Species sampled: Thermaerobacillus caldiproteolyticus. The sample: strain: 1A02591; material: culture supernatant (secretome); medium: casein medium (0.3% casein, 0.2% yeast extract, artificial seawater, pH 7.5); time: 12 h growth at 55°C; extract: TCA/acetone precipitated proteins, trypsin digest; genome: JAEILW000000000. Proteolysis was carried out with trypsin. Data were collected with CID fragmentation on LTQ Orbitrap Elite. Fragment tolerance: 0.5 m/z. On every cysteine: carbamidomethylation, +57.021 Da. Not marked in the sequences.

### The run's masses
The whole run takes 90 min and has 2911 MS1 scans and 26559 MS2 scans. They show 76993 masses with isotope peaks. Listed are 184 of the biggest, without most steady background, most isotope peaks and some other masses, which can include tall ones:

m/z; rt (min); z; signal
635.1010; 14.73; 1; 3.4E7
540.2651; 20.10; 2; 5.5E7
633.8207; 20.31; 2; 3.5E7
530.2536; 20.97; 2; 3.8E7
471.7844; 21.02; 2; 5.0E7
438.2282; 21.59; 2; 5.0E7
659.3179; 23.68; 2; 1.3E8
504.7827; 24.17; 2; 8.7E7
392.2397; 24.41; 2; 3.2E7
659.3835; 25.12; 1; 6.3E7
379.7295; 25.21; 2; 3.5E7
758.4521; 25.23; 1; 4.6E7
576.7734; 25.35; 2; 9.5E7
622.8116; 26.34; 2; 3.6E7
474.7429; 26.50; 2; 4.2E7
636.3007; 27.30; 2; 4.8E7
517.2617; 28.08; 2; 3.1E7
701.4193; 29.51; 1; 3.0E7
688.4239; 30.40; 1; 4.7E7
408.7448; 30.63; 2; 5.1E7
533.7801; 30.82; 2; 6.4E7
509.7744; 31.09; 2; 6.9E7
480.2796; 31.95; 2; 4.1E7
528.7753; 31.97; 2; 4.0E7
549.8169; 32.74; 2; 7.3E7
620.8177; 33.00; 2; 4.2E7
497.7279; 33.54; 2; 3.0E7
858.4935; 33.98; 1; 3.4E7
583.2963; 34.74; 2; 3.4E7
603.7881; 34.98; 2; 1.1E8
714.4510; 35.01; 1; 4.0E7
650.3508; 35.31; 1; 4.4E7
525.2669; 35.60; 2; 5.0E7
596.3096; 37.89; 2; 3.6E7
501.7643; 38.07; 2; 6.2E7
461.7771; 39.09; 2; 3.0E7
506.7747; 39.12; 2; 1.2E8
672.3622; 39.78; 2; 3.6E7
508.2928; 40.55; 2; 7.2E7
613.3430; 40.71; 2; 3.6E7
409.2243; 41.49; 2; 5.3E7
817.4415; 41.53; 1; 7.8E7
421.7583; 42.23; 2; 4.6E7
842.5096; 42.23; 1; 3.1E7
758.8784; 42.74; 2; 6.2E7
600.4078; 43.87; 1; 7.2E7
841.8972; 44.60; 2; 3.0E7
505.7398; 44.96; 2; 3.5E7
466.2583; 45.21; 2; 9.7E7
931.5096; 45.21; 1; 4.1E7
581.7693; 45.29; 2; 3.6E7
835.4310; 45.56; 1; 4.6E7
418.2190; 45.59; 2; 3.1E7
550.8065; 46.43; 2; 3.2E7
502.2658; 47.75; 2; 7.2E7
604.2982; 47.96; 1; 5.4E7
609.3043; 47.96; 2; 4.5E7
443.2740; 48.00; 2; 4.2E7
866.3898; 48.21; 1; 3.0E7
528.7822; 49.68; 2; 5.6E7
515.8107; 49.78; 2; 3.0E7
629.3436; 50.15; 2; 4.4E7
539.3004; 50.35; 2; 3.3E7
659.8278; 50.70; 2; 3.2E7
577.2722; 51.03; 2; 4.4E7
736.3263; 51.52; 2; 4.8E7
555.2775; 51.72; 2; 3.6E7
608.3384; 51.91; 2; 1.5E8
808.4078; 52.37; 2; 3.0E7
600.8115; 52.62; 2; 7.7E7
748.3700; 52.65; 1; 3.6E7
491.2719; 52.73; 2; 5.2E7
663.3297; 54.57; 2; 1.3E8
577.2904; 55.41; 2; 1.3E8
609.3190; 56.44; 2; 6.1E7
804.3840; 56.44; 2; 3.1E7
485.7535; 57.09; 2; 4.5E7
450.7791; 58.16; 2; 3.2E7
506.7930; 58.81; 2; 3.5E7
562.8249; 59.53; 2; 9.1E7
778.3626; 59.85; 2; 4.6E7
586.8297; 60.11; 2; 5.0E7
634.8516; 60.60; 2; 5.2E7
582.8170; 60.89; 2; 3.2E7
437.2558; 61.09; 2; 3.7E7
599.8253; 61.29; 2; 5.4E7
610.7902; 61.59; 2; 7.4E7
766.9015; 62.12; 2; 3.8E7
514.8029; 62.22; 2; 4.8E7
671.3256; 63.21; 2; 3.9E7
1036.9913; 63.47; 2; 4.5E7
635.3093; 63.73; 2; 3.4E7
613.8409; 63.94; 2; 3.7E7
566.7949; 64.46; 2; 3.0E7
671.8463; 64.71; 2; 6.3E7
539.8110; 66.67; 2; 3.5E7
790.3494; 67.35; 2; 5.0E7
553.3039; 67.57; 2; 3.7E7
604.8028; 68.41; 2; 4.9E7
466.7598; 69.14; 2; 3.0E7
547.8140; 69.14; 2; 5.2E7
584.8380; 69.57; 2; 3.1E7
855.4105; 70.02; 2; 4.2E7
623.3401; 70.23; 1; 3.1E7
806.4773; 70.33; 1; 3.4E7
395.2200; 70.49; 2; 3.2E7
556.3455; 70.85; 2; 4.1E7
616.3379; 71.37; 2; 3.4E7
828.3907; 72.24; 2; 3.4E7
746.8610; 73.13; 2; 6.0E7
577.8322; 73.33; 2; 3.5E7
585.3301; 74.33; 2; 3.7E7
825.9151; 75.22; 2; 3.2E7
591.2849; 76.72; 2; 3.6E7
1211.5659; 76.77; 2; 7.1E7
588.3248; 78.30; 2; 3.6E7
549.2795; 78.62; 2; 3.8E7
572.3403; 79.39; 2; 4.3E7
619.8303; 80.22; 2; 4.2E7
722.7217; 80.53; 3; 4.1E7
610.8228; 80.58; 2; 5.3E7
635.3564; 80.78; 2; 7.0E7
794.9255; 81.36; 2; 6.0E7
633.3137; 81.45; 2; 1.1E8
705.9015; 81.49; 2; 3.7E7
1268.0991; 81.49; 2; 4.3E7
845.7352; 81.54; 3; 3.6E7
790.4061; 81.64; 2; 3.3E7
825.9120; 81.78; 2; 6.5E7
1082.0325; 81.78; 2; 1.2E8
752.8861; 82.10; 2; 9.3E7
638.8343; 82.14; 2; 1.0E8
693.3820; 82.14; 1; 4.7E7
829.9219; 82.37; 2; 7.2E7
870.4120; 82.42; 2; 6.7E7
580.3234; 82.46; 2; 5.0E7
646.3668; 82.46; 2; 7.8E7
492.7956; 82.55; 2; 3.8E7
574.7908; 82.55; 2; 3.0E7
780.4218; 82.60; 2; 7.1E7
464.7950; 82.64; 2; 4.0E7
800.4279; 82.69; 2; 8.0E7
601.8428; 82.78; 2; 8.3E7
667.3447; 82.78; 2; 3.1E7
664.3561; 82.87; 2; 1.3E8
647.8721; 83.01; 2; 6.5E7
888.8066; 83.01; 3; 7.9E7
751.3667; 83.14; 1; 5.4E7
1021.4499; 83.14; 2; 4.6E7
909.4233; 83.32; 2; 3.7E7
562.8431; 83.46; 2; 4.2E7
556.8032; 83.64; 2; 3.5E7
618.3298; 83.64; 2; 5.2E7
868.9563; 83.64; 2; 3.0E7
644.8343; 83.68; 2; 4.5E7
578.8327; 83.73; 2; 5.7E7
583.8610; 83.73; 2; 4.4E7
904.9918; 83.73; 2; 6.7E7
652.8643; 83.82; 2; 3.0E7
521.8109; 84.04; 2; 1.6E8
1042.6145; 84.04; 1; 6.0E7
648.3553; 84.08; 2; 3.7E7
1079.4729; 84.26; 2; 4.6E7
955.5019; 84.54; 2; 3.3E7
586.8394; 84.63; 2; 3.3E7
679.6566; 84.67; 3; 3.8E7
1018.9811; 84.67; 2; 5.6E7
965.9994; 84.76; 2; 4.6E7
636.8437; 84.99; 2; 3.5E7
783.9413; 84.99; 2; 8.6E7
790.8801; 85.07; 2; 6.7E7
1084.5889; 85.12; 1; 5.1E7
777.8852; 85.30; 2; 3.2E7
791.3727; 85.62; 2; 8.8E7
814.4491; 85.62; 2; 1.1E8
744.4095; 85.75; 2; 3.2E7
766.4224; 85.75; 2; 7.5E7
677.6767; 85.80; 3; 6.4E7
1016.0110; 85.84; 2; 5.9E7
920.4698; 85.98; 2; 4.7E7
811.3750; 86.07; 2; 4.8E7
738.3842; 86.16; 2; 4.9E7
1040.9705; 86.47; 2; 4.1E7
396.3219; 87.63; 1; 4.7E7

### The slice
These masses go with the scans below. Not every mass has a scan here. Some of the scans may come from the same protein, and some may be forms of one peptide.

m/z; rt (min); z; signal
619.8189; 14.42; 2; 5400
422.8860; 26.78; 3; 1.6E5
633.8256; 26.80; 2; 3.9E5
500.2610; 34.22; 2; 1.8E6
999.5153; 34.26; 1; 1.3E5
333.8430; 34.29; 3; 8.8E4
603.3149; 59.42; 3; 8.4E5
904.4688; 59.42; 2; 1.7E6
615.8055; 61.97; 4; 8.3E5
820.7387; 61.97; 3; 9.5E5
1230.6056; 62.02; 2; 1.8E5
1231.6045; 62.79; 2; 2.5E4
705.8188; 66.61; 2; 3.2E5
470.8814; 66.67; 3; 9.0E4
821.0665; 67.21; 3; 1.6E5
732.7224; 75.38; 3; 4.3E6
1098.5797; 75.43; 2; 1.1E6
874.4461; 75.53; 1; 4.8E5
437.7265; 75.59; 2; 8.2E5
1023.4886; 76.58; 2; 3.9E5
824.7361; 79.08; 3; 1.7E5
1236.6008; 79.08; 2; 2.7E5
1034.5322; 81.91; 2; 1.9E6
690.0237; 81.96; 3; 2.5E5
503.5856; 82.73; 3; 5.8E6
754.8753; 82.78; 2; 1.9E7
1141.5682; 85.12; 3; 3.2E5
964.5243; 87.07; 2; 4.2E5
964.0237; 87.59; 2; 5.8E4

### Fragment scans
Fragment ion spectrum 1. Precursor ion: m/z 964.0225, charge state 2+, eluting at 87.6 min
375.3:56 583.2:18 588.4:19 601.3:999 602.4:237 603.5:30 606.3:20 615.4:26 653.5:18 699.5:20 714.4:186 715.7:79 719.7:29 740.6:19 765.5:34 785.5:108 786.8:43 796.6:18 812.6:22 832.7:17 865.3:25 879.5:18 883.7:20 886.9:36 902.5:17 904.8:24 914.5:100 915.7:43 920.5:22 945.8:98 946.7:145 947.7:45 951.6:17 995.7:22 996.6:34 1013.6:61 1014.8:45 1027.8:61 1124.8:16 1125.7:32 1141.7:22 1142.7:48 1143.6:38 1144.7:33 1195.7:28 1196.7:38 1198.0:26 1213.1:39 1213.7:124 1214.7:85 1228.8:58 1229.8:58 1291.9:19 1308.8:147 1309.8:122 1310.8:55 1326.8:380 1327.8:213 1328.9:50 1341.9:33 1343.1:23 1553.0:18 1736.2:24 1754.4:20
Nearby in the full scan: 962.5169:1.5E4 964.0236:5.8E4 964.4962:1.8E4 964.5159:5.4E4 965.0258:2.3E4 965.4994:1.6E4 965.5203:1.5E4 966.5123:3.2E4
Best candidate: TIEELLSNLEALPESIR
ID confidence: 0.99
Explained peaks: y3 (375.3); y5 (601.3); y5 isotope (602.4); b6 (699.5); y6 (714.4); y7 (785.5); b8-NH3 (883.7); y8 (914.5); y8 isotope (915.7); b9-H2O (995.7); b9-NH3 (996.6); b9 (1013.6); b9 isotope (1014.8); y9 (1027.8); b10-NH3 (1125.7); y10 (1141.7); b10 (1142.7); b10 isotope (1143.6); b11-H2O (1195.7); b11-NH3 (1196.7); b11 (1213.7); b11 isotope (1214.7); y11 (1228.8); b12-H2O (1308.8); b12 (1326.8); b12 isotope (1327.8); y12 (1341.9); y12 isotope (1343.1); b14 (1553.0)

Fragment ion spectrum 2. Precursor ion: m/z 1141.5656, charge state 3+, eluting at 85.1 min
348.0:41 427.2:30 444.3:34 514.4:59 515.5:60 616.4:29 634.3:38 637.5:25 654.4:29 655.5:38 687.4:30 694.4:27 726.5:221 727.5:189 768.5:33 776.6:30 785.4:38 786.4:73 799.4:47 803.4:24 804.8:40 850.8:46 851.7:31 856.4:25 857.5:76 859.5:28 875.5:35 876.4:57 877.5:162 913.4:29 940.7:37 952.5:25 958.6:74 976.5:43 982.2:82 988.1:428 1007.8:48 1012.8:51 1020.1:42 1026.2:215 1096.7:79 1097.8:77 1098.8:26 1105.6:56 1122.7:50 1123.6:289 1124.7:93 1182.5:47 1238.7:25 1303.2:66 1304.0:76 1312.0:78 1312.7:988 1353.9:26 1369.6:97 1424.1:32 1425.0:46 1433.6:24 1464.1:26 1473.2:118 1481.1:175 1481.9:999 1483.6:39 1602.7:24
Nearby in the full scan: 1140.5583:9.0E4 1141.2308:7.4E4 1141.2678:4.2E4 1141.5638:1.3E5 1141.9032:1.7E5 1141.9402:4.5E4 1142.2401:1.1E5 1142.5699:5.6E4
Best candidate: AFELPQLPYAYDALEPHIDKETMN(+0.98)IHHTK
ID confidence: 0.65
Could also be: other (confidence 0.35)
Explained peaks: b3 (348.0); b7 (799.4); y8 or y25-H2O^3 (982.2); y25^3 (988.1); b18-H2O^2 or y26^3 (1026.2); y22^2 (1312.7); y23^2 (1369.6); y25-NH3^2 or y25-H2O^2 (1473.2); y25^2 (1481.9); y27^2 (1602.7)

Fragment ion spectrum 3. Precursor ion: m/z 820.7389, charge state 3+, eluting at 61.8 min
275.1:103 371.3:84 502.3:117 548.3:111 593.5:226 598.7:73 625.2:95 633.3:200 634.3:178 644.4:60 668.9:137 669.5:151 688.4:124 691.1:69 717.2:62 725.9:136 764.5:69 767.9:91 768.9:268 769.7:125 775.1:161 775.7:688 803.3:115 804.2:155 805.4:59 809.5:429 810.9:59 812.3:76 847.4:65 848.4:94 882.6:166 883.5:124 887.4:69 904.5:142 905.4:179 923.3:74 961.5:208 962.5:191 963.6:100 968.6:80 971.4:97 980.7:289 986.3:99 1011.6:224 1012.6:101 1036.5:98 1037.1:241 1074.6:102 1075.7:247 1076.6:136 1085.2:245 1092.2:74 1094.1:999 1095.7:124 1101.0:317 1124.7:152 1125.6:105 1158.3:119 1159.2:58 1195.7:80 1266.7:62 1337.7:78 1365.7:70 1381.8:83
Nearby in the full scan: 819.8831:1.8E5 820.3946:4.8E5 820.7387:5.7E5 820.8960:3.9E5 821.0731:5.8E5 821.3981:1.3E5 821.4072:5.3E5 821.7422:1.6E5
Best candidate: HHNTYVTNLNAALEGHADLQNK
ID confidence: 0.99
Explained peaks: b2 (275.1); y3-H2O or b3-H2O (371.3); y4 (502.3); y11^2 (598.7); b11^2 (633.3); b12^2 (668.9); y6 (688.4); y13^2 (691.1); b15-H2O^2 (809.5); y8 (882.6); b16^2 (887.4); y17^2 (904.5); y18^2 (986.3); y9 (1011.6); y9 isotope (1012.6); b19^2 or y19^2 (1036.5); b20^2 (1101.0); y10 (1124.7); y10 isotope (1125.6); y11 (1195.7); y12 (1266.7)

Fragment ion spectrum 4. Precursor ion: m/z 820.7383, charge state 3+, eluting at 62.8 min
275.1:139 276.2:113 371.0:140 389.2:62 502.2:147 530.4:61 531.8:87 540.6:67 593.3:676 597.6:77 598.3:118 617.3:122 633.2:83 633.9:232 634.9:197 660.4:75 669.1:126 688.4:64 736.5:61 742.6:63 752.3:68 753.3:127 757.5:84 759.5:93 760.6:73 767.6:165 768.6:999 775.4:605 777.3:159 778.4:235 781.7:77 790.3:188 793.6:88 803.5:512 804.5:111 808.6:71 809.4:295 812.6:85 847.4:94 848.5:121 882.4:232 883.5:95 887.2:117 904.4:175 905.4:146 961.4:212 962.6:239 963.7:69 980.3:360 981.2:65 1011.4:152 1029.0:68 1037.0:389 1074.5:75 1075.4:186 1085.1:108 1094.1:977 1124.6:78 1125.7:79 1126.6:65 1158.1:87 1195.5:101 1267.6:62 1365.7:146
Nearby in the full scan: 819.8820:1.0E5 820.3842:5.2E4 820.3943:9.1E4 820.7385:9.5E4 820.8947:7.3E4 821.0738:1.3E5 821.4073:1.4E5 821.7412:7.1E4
Same precursor as scan 3. Shared peaks include that scan's b16^2, y4, y6, y8, y9, y10, y11 and y17^2.
Best candidate: HHNTYVTNLNAALEGHADLQNK
ID confidence: 0.99
Explained peaks: b2 (275.1); b3-H2O or y3-H2O (371.0); y4 (502.2); y11^2 or b10^2 (598.3); y5 (617.3); b11^2 (633.2); b12^2 (669.1); y6 (688.4); b6 (752.3); y21^3 (775.4); b14^2 (790.3); b15-H2O^2 (809.4); y8 (882.4); y8 isotope (883.5); b16^2 (887.2); y17^2 (904.4); b18^2 (980.3); y9 (1011.4); y10 (1124.6); y11 (1195.5)

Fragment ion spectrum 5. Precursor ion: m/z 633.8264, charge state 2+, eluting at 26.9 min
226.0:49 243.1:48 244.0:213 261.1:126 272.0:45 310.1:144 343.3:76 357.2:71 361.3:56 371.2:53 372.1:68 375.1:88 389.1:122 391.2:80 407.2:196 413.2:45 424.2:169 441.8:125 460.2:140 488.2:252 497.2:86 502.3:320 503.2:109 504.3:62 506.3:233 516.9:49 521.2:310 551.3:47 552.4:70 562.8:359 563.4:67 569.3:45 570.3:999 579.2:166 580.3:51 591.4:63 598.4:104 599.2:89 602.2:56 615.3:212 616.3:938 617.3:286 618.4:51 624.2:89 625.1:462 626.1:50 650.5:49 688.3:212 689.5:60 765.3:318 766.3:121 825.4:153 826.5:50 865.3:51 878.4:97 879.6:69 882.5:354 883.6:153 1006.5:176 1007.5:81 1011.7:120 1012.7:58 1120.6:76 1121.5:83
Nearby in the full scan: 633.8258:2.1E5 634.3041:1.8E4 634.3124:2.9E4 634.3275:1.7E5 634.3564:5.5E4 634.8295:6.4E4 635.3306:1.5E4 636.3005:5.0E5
Compared with scan 4, this peptide measures about 1193.55 Da lighter. Shared peaks include that scan's y4, y5, y6 and y8.
Best candidate: AALEGHADLQNK
ID confidence: 0.99
Explained peaks: y2-H2O (243.1); y2-NH3 (244.0); y2 (261.1); a4 (357.2); y3-H2O (371.2); y3-NH3 (372.1); y3 (389.1); y7^2 (413.2); b5-H2O (424.2); y8^2 (441.8); y9-H2O^2 (497.2); y4 (502.3); y4 isotope (503.2); y9^2 (506.3); a6 (551.3); y10^2 (562.8); b6 (579.2); b6 isotope (580.3); y11^2 (598.4); y5 (617.3); y5 isotope (618.4); precursor-H2O^2 (625.1); y6 (688.3); b8 (765.3); b8 isotope (766.3); y7 (825.4); y7 isotope (826.5); y8-NH3 (865.3); b9 (878.4); b9 isotope (879.6); y8 (882.5); y8 isotope (883.6); b10 (1006.5); b10 isotope (1007.5); b11 (1120.6)

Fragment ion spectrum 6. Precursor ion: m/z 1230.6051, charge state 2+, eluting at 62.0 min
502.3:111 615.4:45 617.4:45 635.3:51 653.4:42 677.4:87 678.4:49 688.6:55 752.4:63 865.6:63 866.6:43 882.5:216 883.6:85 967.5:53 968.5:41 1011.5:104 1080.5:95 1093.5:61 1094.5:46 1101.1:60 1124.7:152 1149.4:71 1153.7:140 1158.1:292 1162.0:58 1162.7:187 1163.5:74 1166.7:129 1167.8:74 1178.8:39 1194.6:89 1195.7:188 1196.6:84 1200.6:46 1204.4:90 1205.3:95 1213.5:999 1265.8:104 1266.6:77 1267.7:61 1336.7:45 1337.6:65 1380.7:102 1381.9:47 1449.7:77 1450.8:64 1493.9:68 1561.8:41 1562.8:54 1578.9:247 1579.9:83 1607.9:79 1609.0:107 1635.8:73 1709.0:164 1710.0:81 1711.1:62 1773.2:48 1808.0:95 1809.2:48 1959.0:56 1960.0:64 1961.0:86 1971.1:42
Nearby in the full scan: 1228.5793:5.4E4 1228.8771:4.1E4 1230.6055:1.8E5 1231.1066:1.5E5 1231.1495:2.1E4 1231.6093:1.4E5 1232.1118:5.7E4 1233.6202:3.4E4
The same neutral mass as scan 3, in a different charge state and at about the same time. The peaks in common include scan 3's y4, y6, y8, y9, y10 and y11.
Best candidate: HHNTYVTNLNAALEGHADLQNK
ID confidence: 0.99
Explained peaks: y4 (502.3); y5 (617.4); b5-H2O (635.3); b5 (653.4); y6 (688.6); b6 (752.4); y8-NH3 (865.6); y8-NH3 isotope (866.6); y8 (882.5); y8 isotope (883.6); b8 (967.5); b8 isotope (968.5); y9 (1011.5); b9 (1080.5); y10 (1124.7); a10 (1166.7); b10 (1194.6); y11 (1195.7); y11 isotope (1196.6); b11 (1265.8); b12 (1336.7); y13 (1380.7); y13 isotope (1381.9); b13 (1449.7); b13 isotope (1450.8); y14 (1493.9); b14-NH3 (1561.8); b14 (1578.9); b14 isotope (1579.9); b15 (1635.8); y16 (1709.0); y16 isotope (1710.0); y17 (1808.0); y17 isotope (1809.2); b18 (1959.0); b18 isotope (1960.0); y18 (1971.1)

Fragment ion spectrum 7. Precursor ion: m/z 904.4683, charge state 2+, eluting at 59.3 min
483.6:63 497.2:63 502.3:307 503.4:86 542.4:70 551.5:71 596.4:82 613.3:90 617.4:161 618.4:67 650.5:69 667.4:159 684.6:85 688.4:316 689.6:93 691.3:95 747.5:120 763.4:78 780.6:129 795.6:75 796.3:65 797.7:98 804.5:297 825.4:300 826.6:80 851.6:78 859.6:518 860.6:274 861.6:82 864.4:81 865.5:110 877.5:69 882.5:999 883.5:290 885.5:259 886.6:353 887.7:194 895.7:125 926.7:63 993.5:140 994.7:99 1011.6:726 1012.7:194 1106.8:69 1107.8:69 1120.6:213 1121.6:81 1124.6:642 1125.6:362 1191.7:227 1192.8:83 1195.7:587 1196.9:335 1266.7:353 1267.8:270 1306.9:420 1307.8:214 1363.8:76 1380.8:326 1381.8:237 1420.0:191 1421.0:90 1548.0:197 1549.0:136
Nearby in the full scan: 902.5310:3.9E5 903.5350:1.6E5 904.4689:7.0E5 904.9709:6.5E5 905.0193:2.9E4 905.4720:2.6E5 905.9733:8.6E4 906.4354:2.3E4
Against scan 5, this peptide measures about 541.28 Da heavier. Recurring here: scan 5's y4, y5, y6, y7 and y8. Moved by the same mass: scan 5's b6 to 1120.6 (b11 here).
Best candidate: VTNLNAALEGHADLQNK
ID confidence: 0.99
Explained peaks: y4 (502.3); y4 isotope (503.4); b5 (542.4); b6-NH3 or b12^2 (596.4); b6 (613.3); y5 (617.4); y5 isotope (618.4); b7-NH3 (667.4); y6 (688.4); y14^2 (747.5); y15-H2O^2 (795.6); y15^2 (804.5); y7 (825.4); y7 isotope (826.6); y8-NH3 (865.5); y8 (882.5); y8 isotope (883.5); precursor-H2O^2 (895.7); b9 (926.7); y9-H2O (993.5); y9-H2O isotope (994.7); y9 (1011.6); y9 isotope (1012.7); b11 (1120.6); b11 isotope (1121.6); y10 (1124.6); y10 isotope (1125.6); b12 (1191.7); b12 isotope (1192.8); y11 (1195.7); y11 isotope (1196.9); y12 (1266.7); y12 isotope (1267.8); y13-NH3 (1363.8); y13 (1380.8); y13 isotope (1381.8)

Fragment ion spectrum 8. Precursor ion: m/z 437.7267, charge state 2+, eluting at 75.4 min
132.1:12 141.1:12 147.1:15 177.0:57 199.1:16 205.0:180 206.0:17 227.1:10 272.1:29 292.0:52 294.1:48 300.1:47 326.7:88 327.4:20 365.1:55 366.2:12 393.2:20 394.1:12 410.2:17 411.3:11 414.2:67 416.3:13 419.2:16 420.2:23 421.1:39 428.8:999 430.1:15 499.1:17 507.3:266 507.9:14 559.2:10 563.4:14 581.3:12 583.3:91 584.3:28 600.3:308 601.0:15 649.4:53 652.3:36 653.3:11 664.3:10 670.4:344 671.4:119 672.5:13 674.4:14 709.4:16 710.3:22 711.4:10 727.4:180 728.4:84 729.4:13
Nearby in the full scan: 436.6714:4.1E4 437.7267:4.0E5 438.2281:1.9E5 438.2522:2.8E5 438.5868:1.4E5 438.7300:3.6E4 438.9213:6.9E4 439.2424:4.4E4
Best candidate: FGSFAAFK
ID confidence: 0.99
Explained peaks: a2 (177.0); b2 (205.0); b3 (292.0); y2 (294.1); y6-H2O^2 (326.7); y3 (365.1); y3 isotope (366.2); b4-H2O (421.1); precursor-H2O^2 (428.8); y5 (583.3); y5 isotope (584.3); y6-H2O (652.3); y6 (670.4); y6 isotope (671.4); y7 (727.4)

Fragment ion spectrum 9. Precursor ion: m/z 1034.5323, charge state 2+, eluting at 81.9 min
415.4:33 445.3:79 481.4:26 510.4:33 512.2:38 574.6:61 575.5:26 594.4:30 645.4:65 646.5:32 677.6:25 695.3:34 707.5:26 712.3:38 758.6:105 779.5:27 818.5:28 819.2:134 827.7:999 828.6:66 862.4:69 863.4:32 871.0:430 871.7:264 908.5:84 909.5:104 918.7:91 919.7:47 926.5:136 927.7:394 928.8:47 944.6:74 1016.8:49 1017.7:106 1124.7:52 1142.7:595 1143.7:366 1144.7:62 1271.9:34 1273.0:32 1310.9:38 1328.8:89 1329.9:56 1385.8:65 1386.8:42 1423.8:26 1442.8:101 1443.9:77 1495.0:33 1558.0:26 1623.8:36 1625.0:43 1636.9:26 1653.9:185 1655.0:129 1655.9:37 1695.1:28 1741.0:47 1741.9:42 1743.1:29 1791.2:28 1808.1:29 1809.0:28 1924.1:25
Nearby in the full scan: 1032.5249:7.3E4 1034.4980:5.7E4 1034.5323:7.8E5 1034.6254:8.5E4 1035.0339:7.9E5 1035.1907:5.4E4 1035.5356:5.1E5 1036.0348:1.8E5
Best candidate: TILSPNGGGEPTGELAEAINK
ID confidence: 0.99
Explained peaks: b4 (415.4); y4 (445.3); y6 (645.4); y6 isotope (646.5); y7 (758.6); b9-H2O (779.5); y17^2 (827.7); y18^2 (871.0); b10-H2O (908.5); b10-NH3 (909.5); y19-H2O^2 (918.7); b10 (926.5); y19^2 (927.7); y9 (944.6); y11 (1142.7); y11 isotope (1143.7); y13 (1328.8); y13 isotope (1329.9); y14 (1385.8); y14 isotope (1386.8); b15 (1423.8); y15 (1442.8); y15 isotope (1443.9); b17 (1623.8); b17 isotope (1625.0); y17-NH3 (1636.9); y17 (1653.9); y17 isotope (1655.0); y18 (1741.0); y18 isotope (1741.9); b19 (1808.1); b19 isotope (1809.0)

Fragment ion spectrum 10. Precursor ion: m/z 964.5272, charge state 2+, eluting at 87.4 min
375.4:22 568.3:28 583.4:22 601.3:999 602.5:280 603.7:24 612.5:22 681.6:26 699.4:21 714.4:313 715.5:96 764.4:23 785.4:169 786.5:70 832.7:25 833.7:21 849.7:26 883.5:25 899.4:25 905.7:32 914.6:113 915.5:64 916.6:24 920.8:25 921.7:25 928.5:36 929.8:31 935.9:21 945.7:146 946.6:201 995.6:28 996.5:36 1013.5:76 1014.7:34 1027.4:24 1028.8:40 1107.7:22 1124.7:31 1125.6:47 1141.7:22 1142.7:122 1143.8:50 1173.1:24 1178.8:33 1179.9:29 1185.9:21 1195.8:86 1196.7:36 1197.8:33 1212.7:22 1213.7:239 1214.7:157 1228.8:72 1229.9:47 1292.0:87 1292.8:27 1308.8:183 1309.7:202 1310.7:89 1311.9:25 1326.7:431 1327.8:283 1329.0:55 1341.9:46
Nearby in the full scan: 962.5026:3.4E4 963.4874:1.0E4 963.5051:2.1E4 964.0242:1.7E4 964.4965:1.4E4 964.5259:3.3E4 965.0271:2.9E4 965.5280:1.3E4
Best candidate: TIEELLSNLEALPESIR via the M+1 peak
ID confidence: 0.99
Explained peaks: y3 (375.4); b5-H2O (568.3); y5-H2O (583.4); y5 (601.3); y5 isotope (602.5); b6 (699.4); y6 (714.4); y6 isotope (715.5); y7 (785.4); b7 (786.5); b8-NH3 (883.5); y8 (914.6); y8 isotope (915.5); b9-H2O (995.6); b9-NH3 (996.5); b9 (1013.5); b9 isotope (1014.7); b10-NH3 (1125.6); y10 (1141.7); b10 (1142.7); b10 isotope (1143.8); b11-H2O (1195.8); b11 (1213.7); b11 isotope (1214.7); y11 (1228.8); y11 isotope (1229.9); b12-H2O (1308.8); b12-NH3 (1309.7); b12-NH3 isotope (1310.7); b12 (1326.7); b12 isotope (1327.8)

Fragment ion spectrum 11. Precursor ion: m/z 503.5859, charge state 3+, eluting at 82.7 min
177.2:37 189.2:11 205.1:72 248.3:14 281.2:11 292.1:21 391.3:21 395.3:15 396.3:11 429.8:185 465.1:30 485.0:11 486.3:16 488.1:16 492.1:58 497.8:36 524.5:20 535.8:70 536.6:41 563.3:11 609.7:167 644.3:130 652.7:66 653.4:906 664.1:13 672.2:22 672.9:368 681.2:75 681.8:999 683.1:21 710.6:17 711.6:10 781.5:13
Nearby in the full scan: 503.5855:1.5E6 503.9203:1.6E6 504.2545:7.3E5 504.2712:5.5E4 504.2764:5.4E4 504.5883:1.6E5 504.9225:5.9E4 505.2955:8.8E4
Best candidate: FGSFAAFKEEFTK
ID confidence: 0.99
Explained peaks: a2 (177.2); b2 (205.1); b3 (292.1); y6^2 (391.3); y11-H2O^3 (429.8); precursor-H2O^3 (497.8); y9^2 (535.8); y10^2 (609.7); y11-NH3^2 or y11-H2O^2 (644.3); y5 (653.4)

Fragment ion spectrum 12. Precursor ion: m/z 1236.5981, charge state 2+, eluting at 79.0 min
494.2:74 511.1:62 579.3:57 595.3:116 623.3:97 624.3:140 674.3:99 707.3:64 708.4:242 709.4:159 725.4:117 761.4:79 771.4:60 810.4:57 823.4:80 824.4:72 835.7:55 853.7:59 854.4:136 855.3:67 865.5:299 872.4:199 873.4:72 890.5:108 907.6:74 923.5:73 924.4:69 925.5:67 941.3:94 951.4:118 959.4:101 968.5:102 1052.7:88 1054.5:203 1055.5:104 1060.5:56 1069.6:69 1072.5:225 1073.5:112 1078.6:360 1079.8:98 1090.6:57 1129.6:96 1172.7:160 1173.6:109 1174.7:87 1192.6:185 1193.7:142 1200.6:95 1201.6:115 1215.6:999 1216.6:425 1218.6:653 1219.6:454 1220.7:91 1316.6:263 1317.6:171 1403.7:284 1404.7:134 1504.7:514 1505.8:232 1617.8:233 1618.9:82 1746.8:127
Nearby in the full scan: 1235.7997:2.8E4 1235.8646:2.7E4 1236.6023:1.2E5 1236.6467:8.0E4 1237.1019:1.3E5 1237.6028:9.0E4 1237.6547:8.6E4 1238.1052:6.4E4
Best candidate: VVNNGELEITSTPNQDSPLMEGK
ID confidence: 0.90
Explained peaks: b6-H2O (595.3); y6 (674.3); b7-H2O (708.4); y7 (761.4); b9-NH3 (951.4); b9 (968.5); b10-NH3 (1052.7); b10 (1069.6); y11 (1215.6); y11 isotope (1216.6); y12 (1316.6); y12 isotope (1317.6); y13 (1403.7); y13 isotope (1404.7); y14 (1504.7); y14 isotope (1505.8); y15 (1617.8); y15 isotope (1618.9); y16 (1746.8)

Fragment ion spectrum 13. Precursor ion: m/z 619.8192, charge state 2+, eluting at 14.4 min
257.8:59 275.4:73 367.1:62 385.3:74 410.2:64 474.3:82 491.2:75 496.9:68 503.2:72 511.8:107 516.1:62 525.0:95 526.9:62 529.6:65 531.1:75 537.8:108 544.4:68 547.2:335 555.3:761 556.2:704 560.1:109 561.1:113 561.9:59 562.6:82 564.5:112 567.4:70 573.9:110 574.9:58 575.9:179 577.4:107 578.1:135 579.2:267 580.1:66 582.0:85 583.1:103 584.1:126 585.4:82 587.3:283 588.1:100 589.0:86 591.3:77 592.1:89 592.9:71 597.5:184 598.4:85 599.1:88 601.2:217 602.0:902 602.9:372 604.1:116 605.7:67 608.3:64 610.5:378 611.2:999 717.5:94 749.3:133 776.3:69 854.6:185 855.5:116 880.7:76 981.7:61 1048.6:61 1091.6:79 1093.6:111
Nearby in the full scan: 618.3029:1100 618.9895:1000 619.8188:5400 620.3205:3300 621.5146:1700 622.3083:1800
Best candidate: KETMNIHHTK
ID confidence: 0.99
Explained peaks: y3-H2O (367.1); y3 (385.3); y8^2 (491.2); b9^2 or y9-H2O^2 (547.2); b5-NH3 (587.3); b5-NH3 isotope (588.1); precursor-H2O^2 (611.2); b6 (717.5); y6 (749.3)

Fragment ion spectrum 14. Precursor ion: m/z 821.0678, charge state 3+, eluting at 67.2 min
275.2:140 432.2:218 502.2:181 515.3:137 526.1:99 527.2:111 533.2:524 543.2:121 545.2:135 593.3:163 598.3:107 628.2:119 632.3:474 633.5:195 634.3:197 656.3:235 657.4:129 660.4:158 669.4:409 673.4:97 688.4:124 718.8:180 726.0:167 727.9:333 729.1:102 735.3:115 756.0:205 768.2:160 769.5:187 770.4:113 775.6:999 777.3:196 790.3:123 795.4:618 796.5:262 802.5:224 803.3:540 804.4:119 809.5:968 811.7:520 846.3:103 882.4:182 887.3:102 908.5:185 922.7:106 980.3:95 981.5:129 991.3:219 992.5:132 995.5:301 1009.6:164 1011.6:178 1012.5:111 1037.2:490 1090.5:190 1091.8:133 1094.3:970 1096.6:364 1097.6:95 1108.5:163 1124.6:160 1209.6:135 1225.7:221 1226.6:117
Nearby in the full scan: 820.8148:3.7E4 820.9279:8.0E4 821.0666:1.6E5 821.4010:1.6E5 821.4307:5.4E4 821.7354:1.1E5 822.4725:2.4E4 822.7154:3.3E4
Against scan 6, the neutral mass is about 0.99 Da heavier. The peaks in common include that scan's y4, y6, y8, y9 and y10.
Best candidate: HHN(+0.98)TYVTNLNAALEGHADLQNK
ID confidence: 0.65
Could also be: HHNTYVTNLN(+0.98)AALEGHADLQNK (confidence 0.15); HHNTYVTN(+0.98)LNAALEGHADLQNK (confidence 0.10)
Same sequence; the site is what is uncertain.
Explained peaks under the best match: b2 (275.2); y4 (502.2); y11^2 or b10^2 (598.3); y12^2 or b11^2 (634.3); b12-H2O^2 (660.4); b12^2 (669.4); y6 (688.4); b13^2 (726.0); b6-H2O (735.3); y21^3 (775.6); b14^2 (790.3); y8 (882.4); b16^2 (887.3); b18^2 (980.3); y9 (1011.6); y9 isotope (1012.5); b19^2 (1037.2); y20^2 (1094.3); y10 (1124.6)

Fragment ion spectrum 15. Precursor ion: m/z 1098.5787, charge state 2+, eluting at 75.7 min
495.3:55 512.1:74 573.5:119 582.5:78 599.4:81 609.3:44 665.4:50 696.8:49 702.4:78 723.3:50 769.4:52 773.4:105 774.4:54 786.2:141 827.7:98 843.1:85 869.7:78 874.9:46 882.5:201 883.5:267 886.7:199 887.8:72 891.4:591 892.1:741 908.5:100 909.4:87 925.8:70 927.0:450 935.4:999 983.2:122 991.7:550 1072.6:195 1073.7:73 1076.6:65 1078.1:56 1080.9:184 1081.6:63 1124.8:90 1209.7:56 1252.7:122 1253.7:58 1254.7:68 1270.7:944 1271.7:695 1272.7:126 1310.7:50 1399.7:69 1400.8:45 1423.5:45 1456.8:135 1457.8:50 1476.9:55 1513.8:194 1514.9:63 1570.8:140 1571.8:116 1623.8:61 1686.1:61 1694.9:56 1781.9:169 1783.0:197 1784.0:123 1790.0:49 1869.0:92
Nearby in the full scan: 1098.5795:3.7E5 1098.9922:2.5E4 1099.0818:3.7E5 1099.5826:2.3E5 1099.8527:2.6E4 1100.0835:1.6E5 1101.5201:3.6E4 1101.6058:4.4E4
Against scan 9, this peptide measures about 128.09 Da heavier. Recurring here: that scan's b17. Shifted by that mass: that scan's y4 to 573.5 (y5 here), y6 to 773.4 (y7 here), y7 to 886.7 (y8 here), y9 to 1072.6 (y10 here), y11 to 1270.7 (y12 here).
Best candidate: TILSPNGGGEPTGELAEAINKK
ID confidence: 0.99
Explained peaks: b5-NH3 (495.3); y5 (573.5); b6-NH3 (609.3); b7-H2O (665.4); y6 (702.4); b8-NH3 (723.3); a9 (769.4); y7 (773.4); y7 isotope (774.4); y16^2 (786.2); y17^2 (843.1); y8-NH3 (869.7); y18-H2O^2 (882.5); y8 (886.7); y8 isotope (887.8); y18^2 (891.4); b10-H2O (908.5); y19^2 (935.4); y20^2 (991.7); y10 (1072.6); y10 isotope (1073.7); b12 (1124.8); y12-H2O (1252.7); y12 (1270.7); y12 isotope (1271.7); b14 (1310.7); y13 (1399.7); y13 isotope (1400.8); y14 (1456.8); y14 isotope (1457.8); b16-H2O (1476.9); y15 (1513.8); y15 isotope (1514.9); y16 (1570.8); y16 isotope (1571.8); b17 (1623.8); b18 (1694.9); y18 (1781.9); y18 isotope (1783.0); b19-H2O (1790.0); y19 (1869.0)

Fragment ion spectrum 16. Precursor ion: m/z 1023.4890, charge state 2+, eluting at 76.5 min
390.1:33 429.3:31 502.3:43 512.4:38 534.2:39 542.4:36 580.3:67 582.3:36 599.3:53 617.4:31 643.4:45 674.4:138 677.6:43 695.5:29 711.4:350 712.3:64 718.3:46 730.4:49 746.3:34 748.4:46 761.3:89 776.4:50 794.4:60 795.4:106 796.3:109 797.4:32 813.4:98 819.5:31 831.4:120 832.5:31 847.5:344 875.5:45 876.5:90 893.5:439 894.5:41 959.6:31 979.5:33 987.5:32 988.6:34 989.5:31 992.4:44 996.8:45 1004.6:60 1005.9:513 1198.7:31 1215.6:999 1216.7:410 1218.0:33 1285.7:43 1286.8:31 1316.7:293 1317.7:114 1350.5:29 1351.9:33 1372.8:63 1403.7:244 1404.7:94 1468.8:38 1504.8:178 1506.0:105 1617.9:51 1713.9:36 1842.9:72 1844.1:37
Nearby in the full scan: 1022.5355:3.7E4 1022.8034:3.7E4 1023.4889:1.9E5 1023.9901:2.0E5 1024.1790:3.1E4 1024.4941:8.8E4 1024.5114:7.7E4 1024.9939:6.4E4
Compared with scan 12, the neutral mass is about 426.22 Da lighter. The peaks in common include that scan's y6, y7, y11, y12, y13, y14 and y15. Shifted by that mass: scan 12's b9 to 542.4 (b5 here), b10 to 643.4 (b6 here).
Best candidate: GELEITSTPNQDSPLMEGK
ID confidence: 0.99
Explained peaks: b4 (429.3); b5 (542.4); b6 (643.4); y6 (674.4); b7 (730.4); y7 (761.3); b8-H2O (813.4); b8 (831.4); b8 isotope (832.5); y8 (876.5); y9-NH3 (987.5); y9 (1004.6); y11 (1215.6); y11 isotope (1216.7); b12 (1285.7); b12 isotope (1286.8); y12 (1316.7); y12 isotope (1317.7); b13 (1372.8); y13 (1403.7); y13 isotope (1404.7); y14 (1504.8); y14 isotope (1506.0); y15 (1617.9); b16 (1713.9)

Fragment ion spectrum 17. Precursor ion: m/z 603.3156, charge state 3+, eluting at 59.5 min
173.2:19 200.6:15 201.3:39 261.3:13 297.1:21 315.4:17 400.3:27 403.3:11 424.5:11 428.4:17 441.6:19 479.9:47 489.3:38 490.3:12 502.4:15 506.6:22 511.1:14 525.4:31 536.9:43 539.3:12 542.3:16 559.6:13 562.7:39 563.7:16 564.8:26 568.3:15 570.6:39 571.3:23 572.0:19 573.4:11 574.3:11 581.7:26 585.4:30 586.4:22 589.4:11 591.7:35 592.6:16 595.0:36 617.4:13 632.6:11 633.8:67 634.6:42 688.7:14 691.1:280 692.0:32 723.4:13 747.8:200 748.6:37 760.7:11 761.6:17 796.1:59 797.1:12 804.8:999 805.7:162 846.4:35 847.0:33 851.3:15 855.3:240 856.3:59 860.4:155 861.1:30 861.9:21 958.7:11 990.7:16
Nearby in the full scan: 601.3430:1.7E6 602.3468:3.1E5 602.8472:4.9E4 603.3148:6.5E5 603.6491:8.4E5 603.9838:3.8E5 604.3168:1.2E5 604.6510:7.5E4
Best candidate: VTNLNAALEGHADLQNK
ID confidence: 0.99
Explained peaks: b2 (201.3); b3-H2O (297.1); a4 (400.3); y9^2 (506.6); y10^2 (562.7); y12^2 (633.8); y13^2 (691.1); y14^2 (747.8); y15^2 (804.8); y16^2 (855.3)

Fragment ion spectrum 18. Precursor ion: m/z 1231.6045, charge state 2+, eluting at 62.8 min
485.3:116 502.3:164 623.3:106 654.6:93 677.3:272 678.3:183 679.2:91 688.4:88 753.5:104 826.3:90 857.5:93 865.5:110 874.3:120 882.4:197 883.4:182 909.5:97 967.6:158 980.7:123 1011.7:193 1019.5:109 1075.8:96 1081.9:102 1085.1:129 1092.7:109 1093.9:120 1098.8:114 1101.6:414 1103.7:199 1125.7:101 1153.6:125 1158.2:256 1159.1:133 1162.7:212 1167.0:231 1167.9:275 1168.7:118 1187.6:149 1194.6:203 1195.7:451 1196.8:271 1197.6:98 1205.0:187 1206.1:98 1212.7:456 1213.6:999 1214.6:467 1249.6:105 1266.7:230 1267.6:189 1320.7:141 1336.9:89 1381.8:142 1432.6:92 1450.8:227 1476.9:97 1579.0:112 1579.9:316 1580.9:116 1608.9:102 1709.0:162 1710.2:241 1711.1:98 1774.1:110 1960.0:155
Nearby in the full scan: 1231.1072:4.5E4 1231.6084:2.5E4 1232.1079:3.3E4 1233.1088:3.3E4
Best candidate: HHNTYVTNLN(+0.98)AALEGHADLQNK via the M+1 peak
ID confidence: 0.45
Could also be: HHN(+0.98)TYVTNLNAALEGHADLQNK via the M+1 peak (confidence 0.40); other (confidence 0.15)
Explained peaks under the best match: y4-NH3 (485.3); y4 (502.3); y6 (688.4); y8-NH3 (865.5); y8 (882.4); b8 (967.6); b18^2 (980.7); y9 (1011.7); b21^2 (1158.2); y21^2 (1162.7); y11 or b10 (1195.7); b11-NH3 (1249.6); b11 or y12 (1266.7); b12-NH3 (1320.7); y13 (1381.8); b13 (1450.8); y14-H2O (1476.9); b14 (1579.9); b14 isotope (1580.9); y15 (1608.9); b18 (1960.0)

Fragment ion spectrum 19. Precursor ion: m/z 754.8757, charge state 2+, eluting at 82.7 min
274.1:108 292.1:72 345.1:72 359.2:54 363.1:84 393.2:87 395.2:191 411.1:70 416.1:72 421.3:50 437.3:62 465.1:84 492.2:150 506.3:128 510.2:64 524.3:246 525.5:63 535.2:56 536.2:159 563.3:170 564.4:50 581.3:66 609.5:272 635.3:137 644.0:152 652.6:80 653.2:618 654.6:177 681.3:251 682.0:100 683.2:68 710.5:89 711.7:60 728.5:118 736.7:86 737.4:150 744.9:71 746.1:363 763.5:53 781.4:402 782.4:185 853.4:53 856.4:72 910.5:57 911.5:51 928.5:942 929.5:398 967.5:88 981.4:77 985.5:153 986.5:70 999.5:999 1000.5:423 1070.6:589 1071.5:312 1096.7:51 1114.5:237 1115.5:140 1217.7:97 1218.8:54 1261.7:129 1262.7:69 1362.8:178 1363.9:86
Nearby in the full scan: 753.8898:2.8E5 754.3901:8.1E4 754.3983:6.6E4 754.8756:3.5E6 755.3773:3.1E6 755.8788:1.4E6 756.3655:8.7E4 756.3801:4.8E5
The same neutral mass as scan 11, at another charge and at about the same time. Recurring here: scan 11's b3, y5 and y10^2.
Best candidate: FGSFAAFKEEFTK
ID confidence: 0.99
Explained peaks: b3-H2O (274.1); b3 (292.1); y3 (395.2); a4 (411.1); b4-H2O (421.3); b5-H2O (492.2); y4-H2O (506.3); b5 (510.2); y4 (524.3); b6-H2O (563.3); b6-H2O isotope (564.4); b6 (581.3); y10^2 (609.5); y5-H2O (635.3); y11-H2O^2 (644.0); y5 (653.2); y12^2 (681.3); b7 (728.5); precursor-H2O^2 (746.1); y6-H2O (763.5); y6 (781.4); y6 isotope (782.4); b8 (856.4); y7-H2O (910.5); y7 (928.5); y7 isotope (929.5); b9-H2O (967.5); y8-H2O (981.4); b9 (985.5); b9 isotope (986.5); y8 (999.5); y8 isotope (1000.5); y9 (1070.6); y9 isotope (1071.5); b10-H2O (1096.7); b10 (1114.5); b10 isotope (1115.5); y10 (1217.7); y10 isotope (1218.8); b11 (1261.7); b11 isotope (1262.7); b12 (1362.8); b12 isotope (1363.9)

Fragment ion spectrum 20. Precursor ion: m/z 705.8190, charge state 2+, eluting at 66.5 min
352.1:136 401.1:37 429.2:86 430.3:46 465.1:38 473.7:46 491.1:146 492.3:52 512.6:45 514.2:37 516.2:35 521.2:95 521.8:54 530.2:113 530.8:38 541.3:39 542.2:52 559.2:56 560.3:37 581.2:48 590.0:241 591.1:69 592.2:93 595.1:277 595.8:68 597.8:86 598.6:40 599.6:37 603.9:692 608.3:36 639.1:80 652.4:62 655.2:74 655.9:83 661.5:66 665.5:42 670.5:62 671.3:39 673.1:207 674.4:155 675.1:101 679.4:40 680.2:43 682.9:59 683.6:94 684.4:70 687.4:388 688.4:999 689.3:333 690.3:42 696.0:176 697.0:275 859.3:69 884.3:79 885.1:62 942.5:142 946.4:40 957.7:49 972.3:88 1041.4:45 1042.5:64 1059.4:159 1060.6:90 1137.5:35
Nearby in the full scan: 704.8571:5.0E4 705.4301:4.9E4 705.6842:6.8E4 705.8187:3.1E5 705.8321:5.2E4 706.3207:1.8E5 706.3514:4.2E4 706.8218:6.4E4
Best candidate: NNGGGHANHSLFW
ID confidence: 0.99
Explained peaks: y2 (352.1); y3 (465.1); b11^2 (530.2); y11^2 (592.2); b12^2 (603.9); b7 (608.3); precursor-H2O^2 (697.0); b9 (859.3); b10 (946.4); b11-H2O (1041.4); b11-NH3 (1042.5); b11 (1059.4); b11 isotope (1060.6)

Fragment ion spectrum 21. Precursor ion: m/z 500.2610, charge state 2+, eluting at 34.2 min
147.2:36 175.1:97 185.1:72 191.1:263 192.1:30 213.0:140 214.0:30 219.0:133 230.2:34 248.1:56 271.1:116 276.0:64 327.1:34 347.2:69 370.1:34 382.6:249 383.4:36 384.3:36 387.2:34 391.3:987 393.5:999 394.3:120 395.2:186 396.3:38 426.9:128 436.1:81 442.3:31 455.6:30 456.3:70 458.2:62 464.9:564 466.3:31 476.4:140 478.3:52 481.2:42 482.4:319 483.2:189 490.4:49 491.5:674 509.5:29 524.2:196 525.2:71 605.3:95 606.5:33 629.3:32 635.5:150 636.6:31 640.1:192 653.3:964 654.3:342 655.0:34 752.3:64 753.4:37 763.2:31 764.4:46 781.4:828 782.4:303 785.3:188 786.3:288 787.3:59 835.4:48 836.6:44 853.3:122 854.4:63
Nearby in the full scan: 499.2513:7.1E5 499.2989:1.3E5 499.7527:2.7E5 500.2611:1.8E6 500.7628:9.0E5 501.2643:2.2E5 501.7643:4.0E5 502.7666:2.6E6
Against scan 19, this peptide measures about 509.23 Da lighter. Shared peaks include that scan's y3, y4, y5 and y6. Moved by the same mass: that scan's b7 to 219.0 (b2 here), b8 to 347.2 (b3 here), b10 to 605.3 (b5 here), b11 to 752.3 (b6 here), b12 to 853.3 (b7 here).
Best candidate: AFKEEFTK
ID confidence: 0.99
Explained peaks: y1 (147.2); a2 (191.1); b2 (219.0); y2 (248.1); y5^2 (327.1); b3 (347.2); y6^2 (391.3); y3 (395.2); y3 isotope (396.3); b4-H2O (458.2); y7^2 (464.9); precursor-H2O^2 (491.5); y4 (524.2); y4 isotope (525.2); b5 (605.3); b5 isotope (606.5); y5 (653.3); y5 isotope (654.3); b6 (752.3); b6 isotope (753.4); y6-NH3 (764.4); y6 (781.4); y6 isotope (782.4); b7-H2O (835.4); b7 (853.3); b7 isotope (854.4)

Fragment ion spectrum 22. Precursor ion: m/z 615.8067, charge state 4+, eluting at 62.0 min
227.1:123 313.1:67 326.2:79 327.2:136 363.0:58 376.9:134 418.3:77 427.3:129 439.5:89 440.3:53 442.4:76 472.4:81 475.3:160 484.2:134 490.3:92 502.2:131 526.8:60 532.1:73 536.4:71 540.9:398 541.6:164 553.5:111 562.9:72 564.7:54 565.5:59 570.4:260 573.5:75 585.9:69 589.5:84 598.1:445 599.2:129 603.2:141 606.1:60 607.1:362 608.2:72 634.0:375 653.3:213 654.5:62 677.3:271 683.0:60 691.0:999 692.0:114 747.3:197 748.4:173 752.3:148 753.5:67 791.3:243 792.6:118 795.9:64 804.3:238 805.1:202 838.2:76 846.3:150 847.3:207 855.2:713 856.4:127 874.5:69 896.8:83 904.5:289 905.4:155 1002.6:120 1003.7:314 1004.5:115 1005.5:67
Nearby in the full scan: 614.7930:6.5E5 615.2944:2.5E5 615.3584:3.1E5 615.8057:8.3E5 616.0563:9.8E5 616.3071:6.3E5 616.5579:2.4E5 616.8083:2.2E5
The same neutral mass as scan 6, in a different charge state and at about the same time. Recurring here: that scan's b5, b6 and y4.
Best candidate: HHNTYVTNLNAALEGHADLQNK
ID confidence: 0.90
Explained peaks: b5^2 (327.2); b6^2 (376.9); b7^2 (427.3); b4 (490.3); y4 (502.2); b9^2 (540.9); y10^2 (562.9); y11^2 or b10^2 (598.1); y12^2 (634.0); b5 (653.3); y13^2 (691.0); y14^2 (747.3); b6 (752.3); b6 isotope (753.5); y15^2 (804.3); y16^2 (855.2); y17^2 (904.5)

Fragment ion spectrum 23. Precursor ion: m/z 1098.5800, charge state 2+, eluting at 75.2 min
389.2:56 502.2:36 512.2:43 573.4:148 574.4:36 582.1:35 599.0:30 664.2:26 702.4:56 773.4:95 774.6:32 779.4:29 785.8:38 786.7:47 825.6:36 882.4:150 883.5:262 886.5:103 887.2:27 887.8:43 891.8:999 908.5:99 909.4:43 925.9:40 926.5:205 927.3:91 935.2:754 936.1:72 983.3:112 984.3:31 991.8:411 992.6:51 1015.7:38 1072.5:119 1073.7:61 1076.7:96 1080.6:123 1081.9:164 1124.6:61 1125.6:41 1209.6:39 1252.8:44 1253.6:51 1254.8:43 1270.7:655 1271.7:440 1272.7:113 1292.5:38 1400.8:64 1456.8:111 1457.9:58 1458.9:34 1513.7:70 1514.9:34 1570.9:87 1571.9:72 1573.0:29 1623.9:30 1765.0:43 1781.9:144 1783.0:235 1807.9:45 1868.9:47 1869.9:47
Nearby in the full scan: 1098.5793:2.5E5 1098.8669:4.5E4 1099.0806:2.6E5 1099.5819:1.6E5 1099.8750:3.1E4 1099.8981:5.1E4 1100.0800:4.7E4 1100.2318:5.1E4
Same precursor as scan 15. Shared peaks include that scan's y14, y15, y16, y18, y18^2, y19, y19^2 and y20^2.
Best candidate: TILSPNGGGEPTGELAEAINKK
ID confidence: 0.99
Explained peaks: y3 (389.2); y4 (502.2); b5 (512.2); y5 (573.4); y5 isotope (574.4); y6 (702.4); y7 (773.4); y7 isotope (774.6); b9-H2O (779.4); y18-H2O^2 (882.4); y8 (886.5); y18^2 (891.8); b10-H2O (908.5); b10 (926.5); b10 isotope (927.3); y19^2 (935.2); y20^2 (991.8); y9 (1015.7); y10 (1072.5); b12 (1124.6); b12 isotope (1125.6); y12-H2O (1252.8); y12-NH3 (1253.6); y12-NH3 isotope (1254.8); y12 (1270.7); y12 isotope (1271.7); y14 (1456.8); y14 isotope (1457.9); y15 (1513.7); y15 isotope (1514.9); y16 (1570.9); y16 isotope (1571.9); y18-NH3 (1765.0); y18 (1781.9); b19 (1807.9); y19 (1868.9); y19 isotope (1869.9)

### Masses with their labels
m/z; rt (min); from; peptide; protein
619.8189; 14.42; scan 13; KETMNIHHTK; Superoxide dismutase (A0A7W0BXE2)
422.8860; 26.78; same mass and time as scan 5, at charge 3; AALEGHADLQNK; Superoxide dismutase (A0A7W0BXE2)
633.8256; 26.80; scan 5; AALEGHADLQNK; Superoxide dismutase (A0A7W0BXE2)
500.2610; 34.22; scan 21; AFKEEFTK; Superoxide dismutase (A0A7W0BXE2)
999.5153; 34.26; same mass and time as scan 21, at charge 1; AFKEEFTK; Superoxide dismutase (A0A7W0BXE2)
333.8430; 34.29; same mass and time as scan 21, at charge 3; AFKEEFTK; Superoxide dismutase (A0A7W0BXE2)
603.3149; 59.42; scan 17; VTNLNAALEGHADLQNK; Superoxide dismutase (A0A7W0BXE2)
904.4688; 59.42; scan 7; VTNLNAALEGHADLQNK; Superoxide dismutase (A0A7W0BXE2)
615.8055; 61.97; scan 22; HHNTYVTNLNAALEGHADLQNK; Superoxide dismutase (A0A7W0BXE2)
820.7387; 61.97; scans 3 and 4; HHNTYVTNLNAALEGHADLQNK; Superoxide dismutase (A0A7W0BXE2)
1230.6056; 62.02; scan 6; HHNTYVTNLNAALEGHADLQNK; Superoxide dismutase (A0A7W0BXE2)
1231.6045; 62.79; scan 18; HHNTYVTNLN(+0.98)AALEGHADLQNK via the M+1 peak (uncertain); Superoxide dismutase (A0A7W0BXE2)
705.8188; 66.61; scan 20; NNGGGHANHSLFW; Superoxide dismutase (A0A7W0BXE2)
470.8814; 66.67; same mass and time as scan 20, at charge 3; NNGGGHANHSLFW; Superoxide dismutase (A0A7W0BXE2)
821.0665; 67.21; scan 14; HHN(+0.98)TYVTNLNAALEGHADLQNK (site uncertain); Superoxide dismutase (A0A7W0BXE2)
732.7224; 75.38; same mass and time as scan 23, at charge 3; TILSPNGGGEPTGELAEAINKK; Superoxide dismutase (A0A7W0BXE2)
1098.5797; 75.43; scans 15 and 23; TILSPNGGGEPTGELAEAINKK; Superoxide dismutase (A0A7W0BXE2)
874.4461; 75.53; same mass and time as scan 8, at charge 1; FGSFAAFK; Superoxide dismutase (A0A7W0BXE2)
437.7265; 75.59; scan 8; FGSFAAFK; Superoxide dismutase (A0A7W0BXE2)
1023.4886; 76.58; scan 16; GELEITSTPNQDSPLMEGK; Superoxide dismutase (A0A7W0BXE2)
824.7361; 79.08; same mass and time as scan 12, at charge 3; VVNNGELEITSTPNQDSPLMEGK; Superoxide dismutase (A0A7W0BXE2)
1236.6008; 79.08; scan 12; VVNNGELEITSTPNQDSPLMEGK; Superoxide dismutase (A0A7W0BXE2)
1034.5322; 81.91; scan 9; TILSPNGGGEPTGELAEAINK; Superoxide dismutase (A0A7W0BXE2)
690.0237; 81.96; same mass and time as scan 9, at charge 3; TILSPNGGGEPTGELAEAINK; Superoxide dismutase (A0A7W0BXE2)
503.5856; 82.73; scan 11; FGSFAAFKEEFTK; Superoxide dismutase (A0A7W0BXE2)
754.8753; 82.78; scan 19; FGSFAAFKEEFTK; Superoxide dismutase (A0A7W0BXE2)
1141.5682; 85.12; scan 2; AFELPQLPYAYDALEPHIDKETMN(+0.98)IHHTK (uncertain); Superoxide dismutase (A0A7W0BXE2), if the peptide is right
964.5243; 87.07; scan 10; TIEELLSNLEALPESIR via the M+1 peak; Superoxide dismutase (A0A7W0BXE2)
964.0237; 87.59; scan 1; TIEELLSNLEALPESIR; Superoxide dismutase (A0A7W0BXE2)

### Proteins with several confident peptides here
- Scans 1, 3, 4, 5, 6, 7, 8, 9, 10, 11, 12, 13, 14, 15, 16, 17, 18, 19, 20, 21, 22 and 23: 13 peptides of Superoxide dismutase (HNR31_000242, A0A7W0BXE2, Thermaerobacillus caldiproteolyticus). These scans cover residues 21-69, 74-121 and 135-157 of its 202 residues. Scan 2 may belong here too.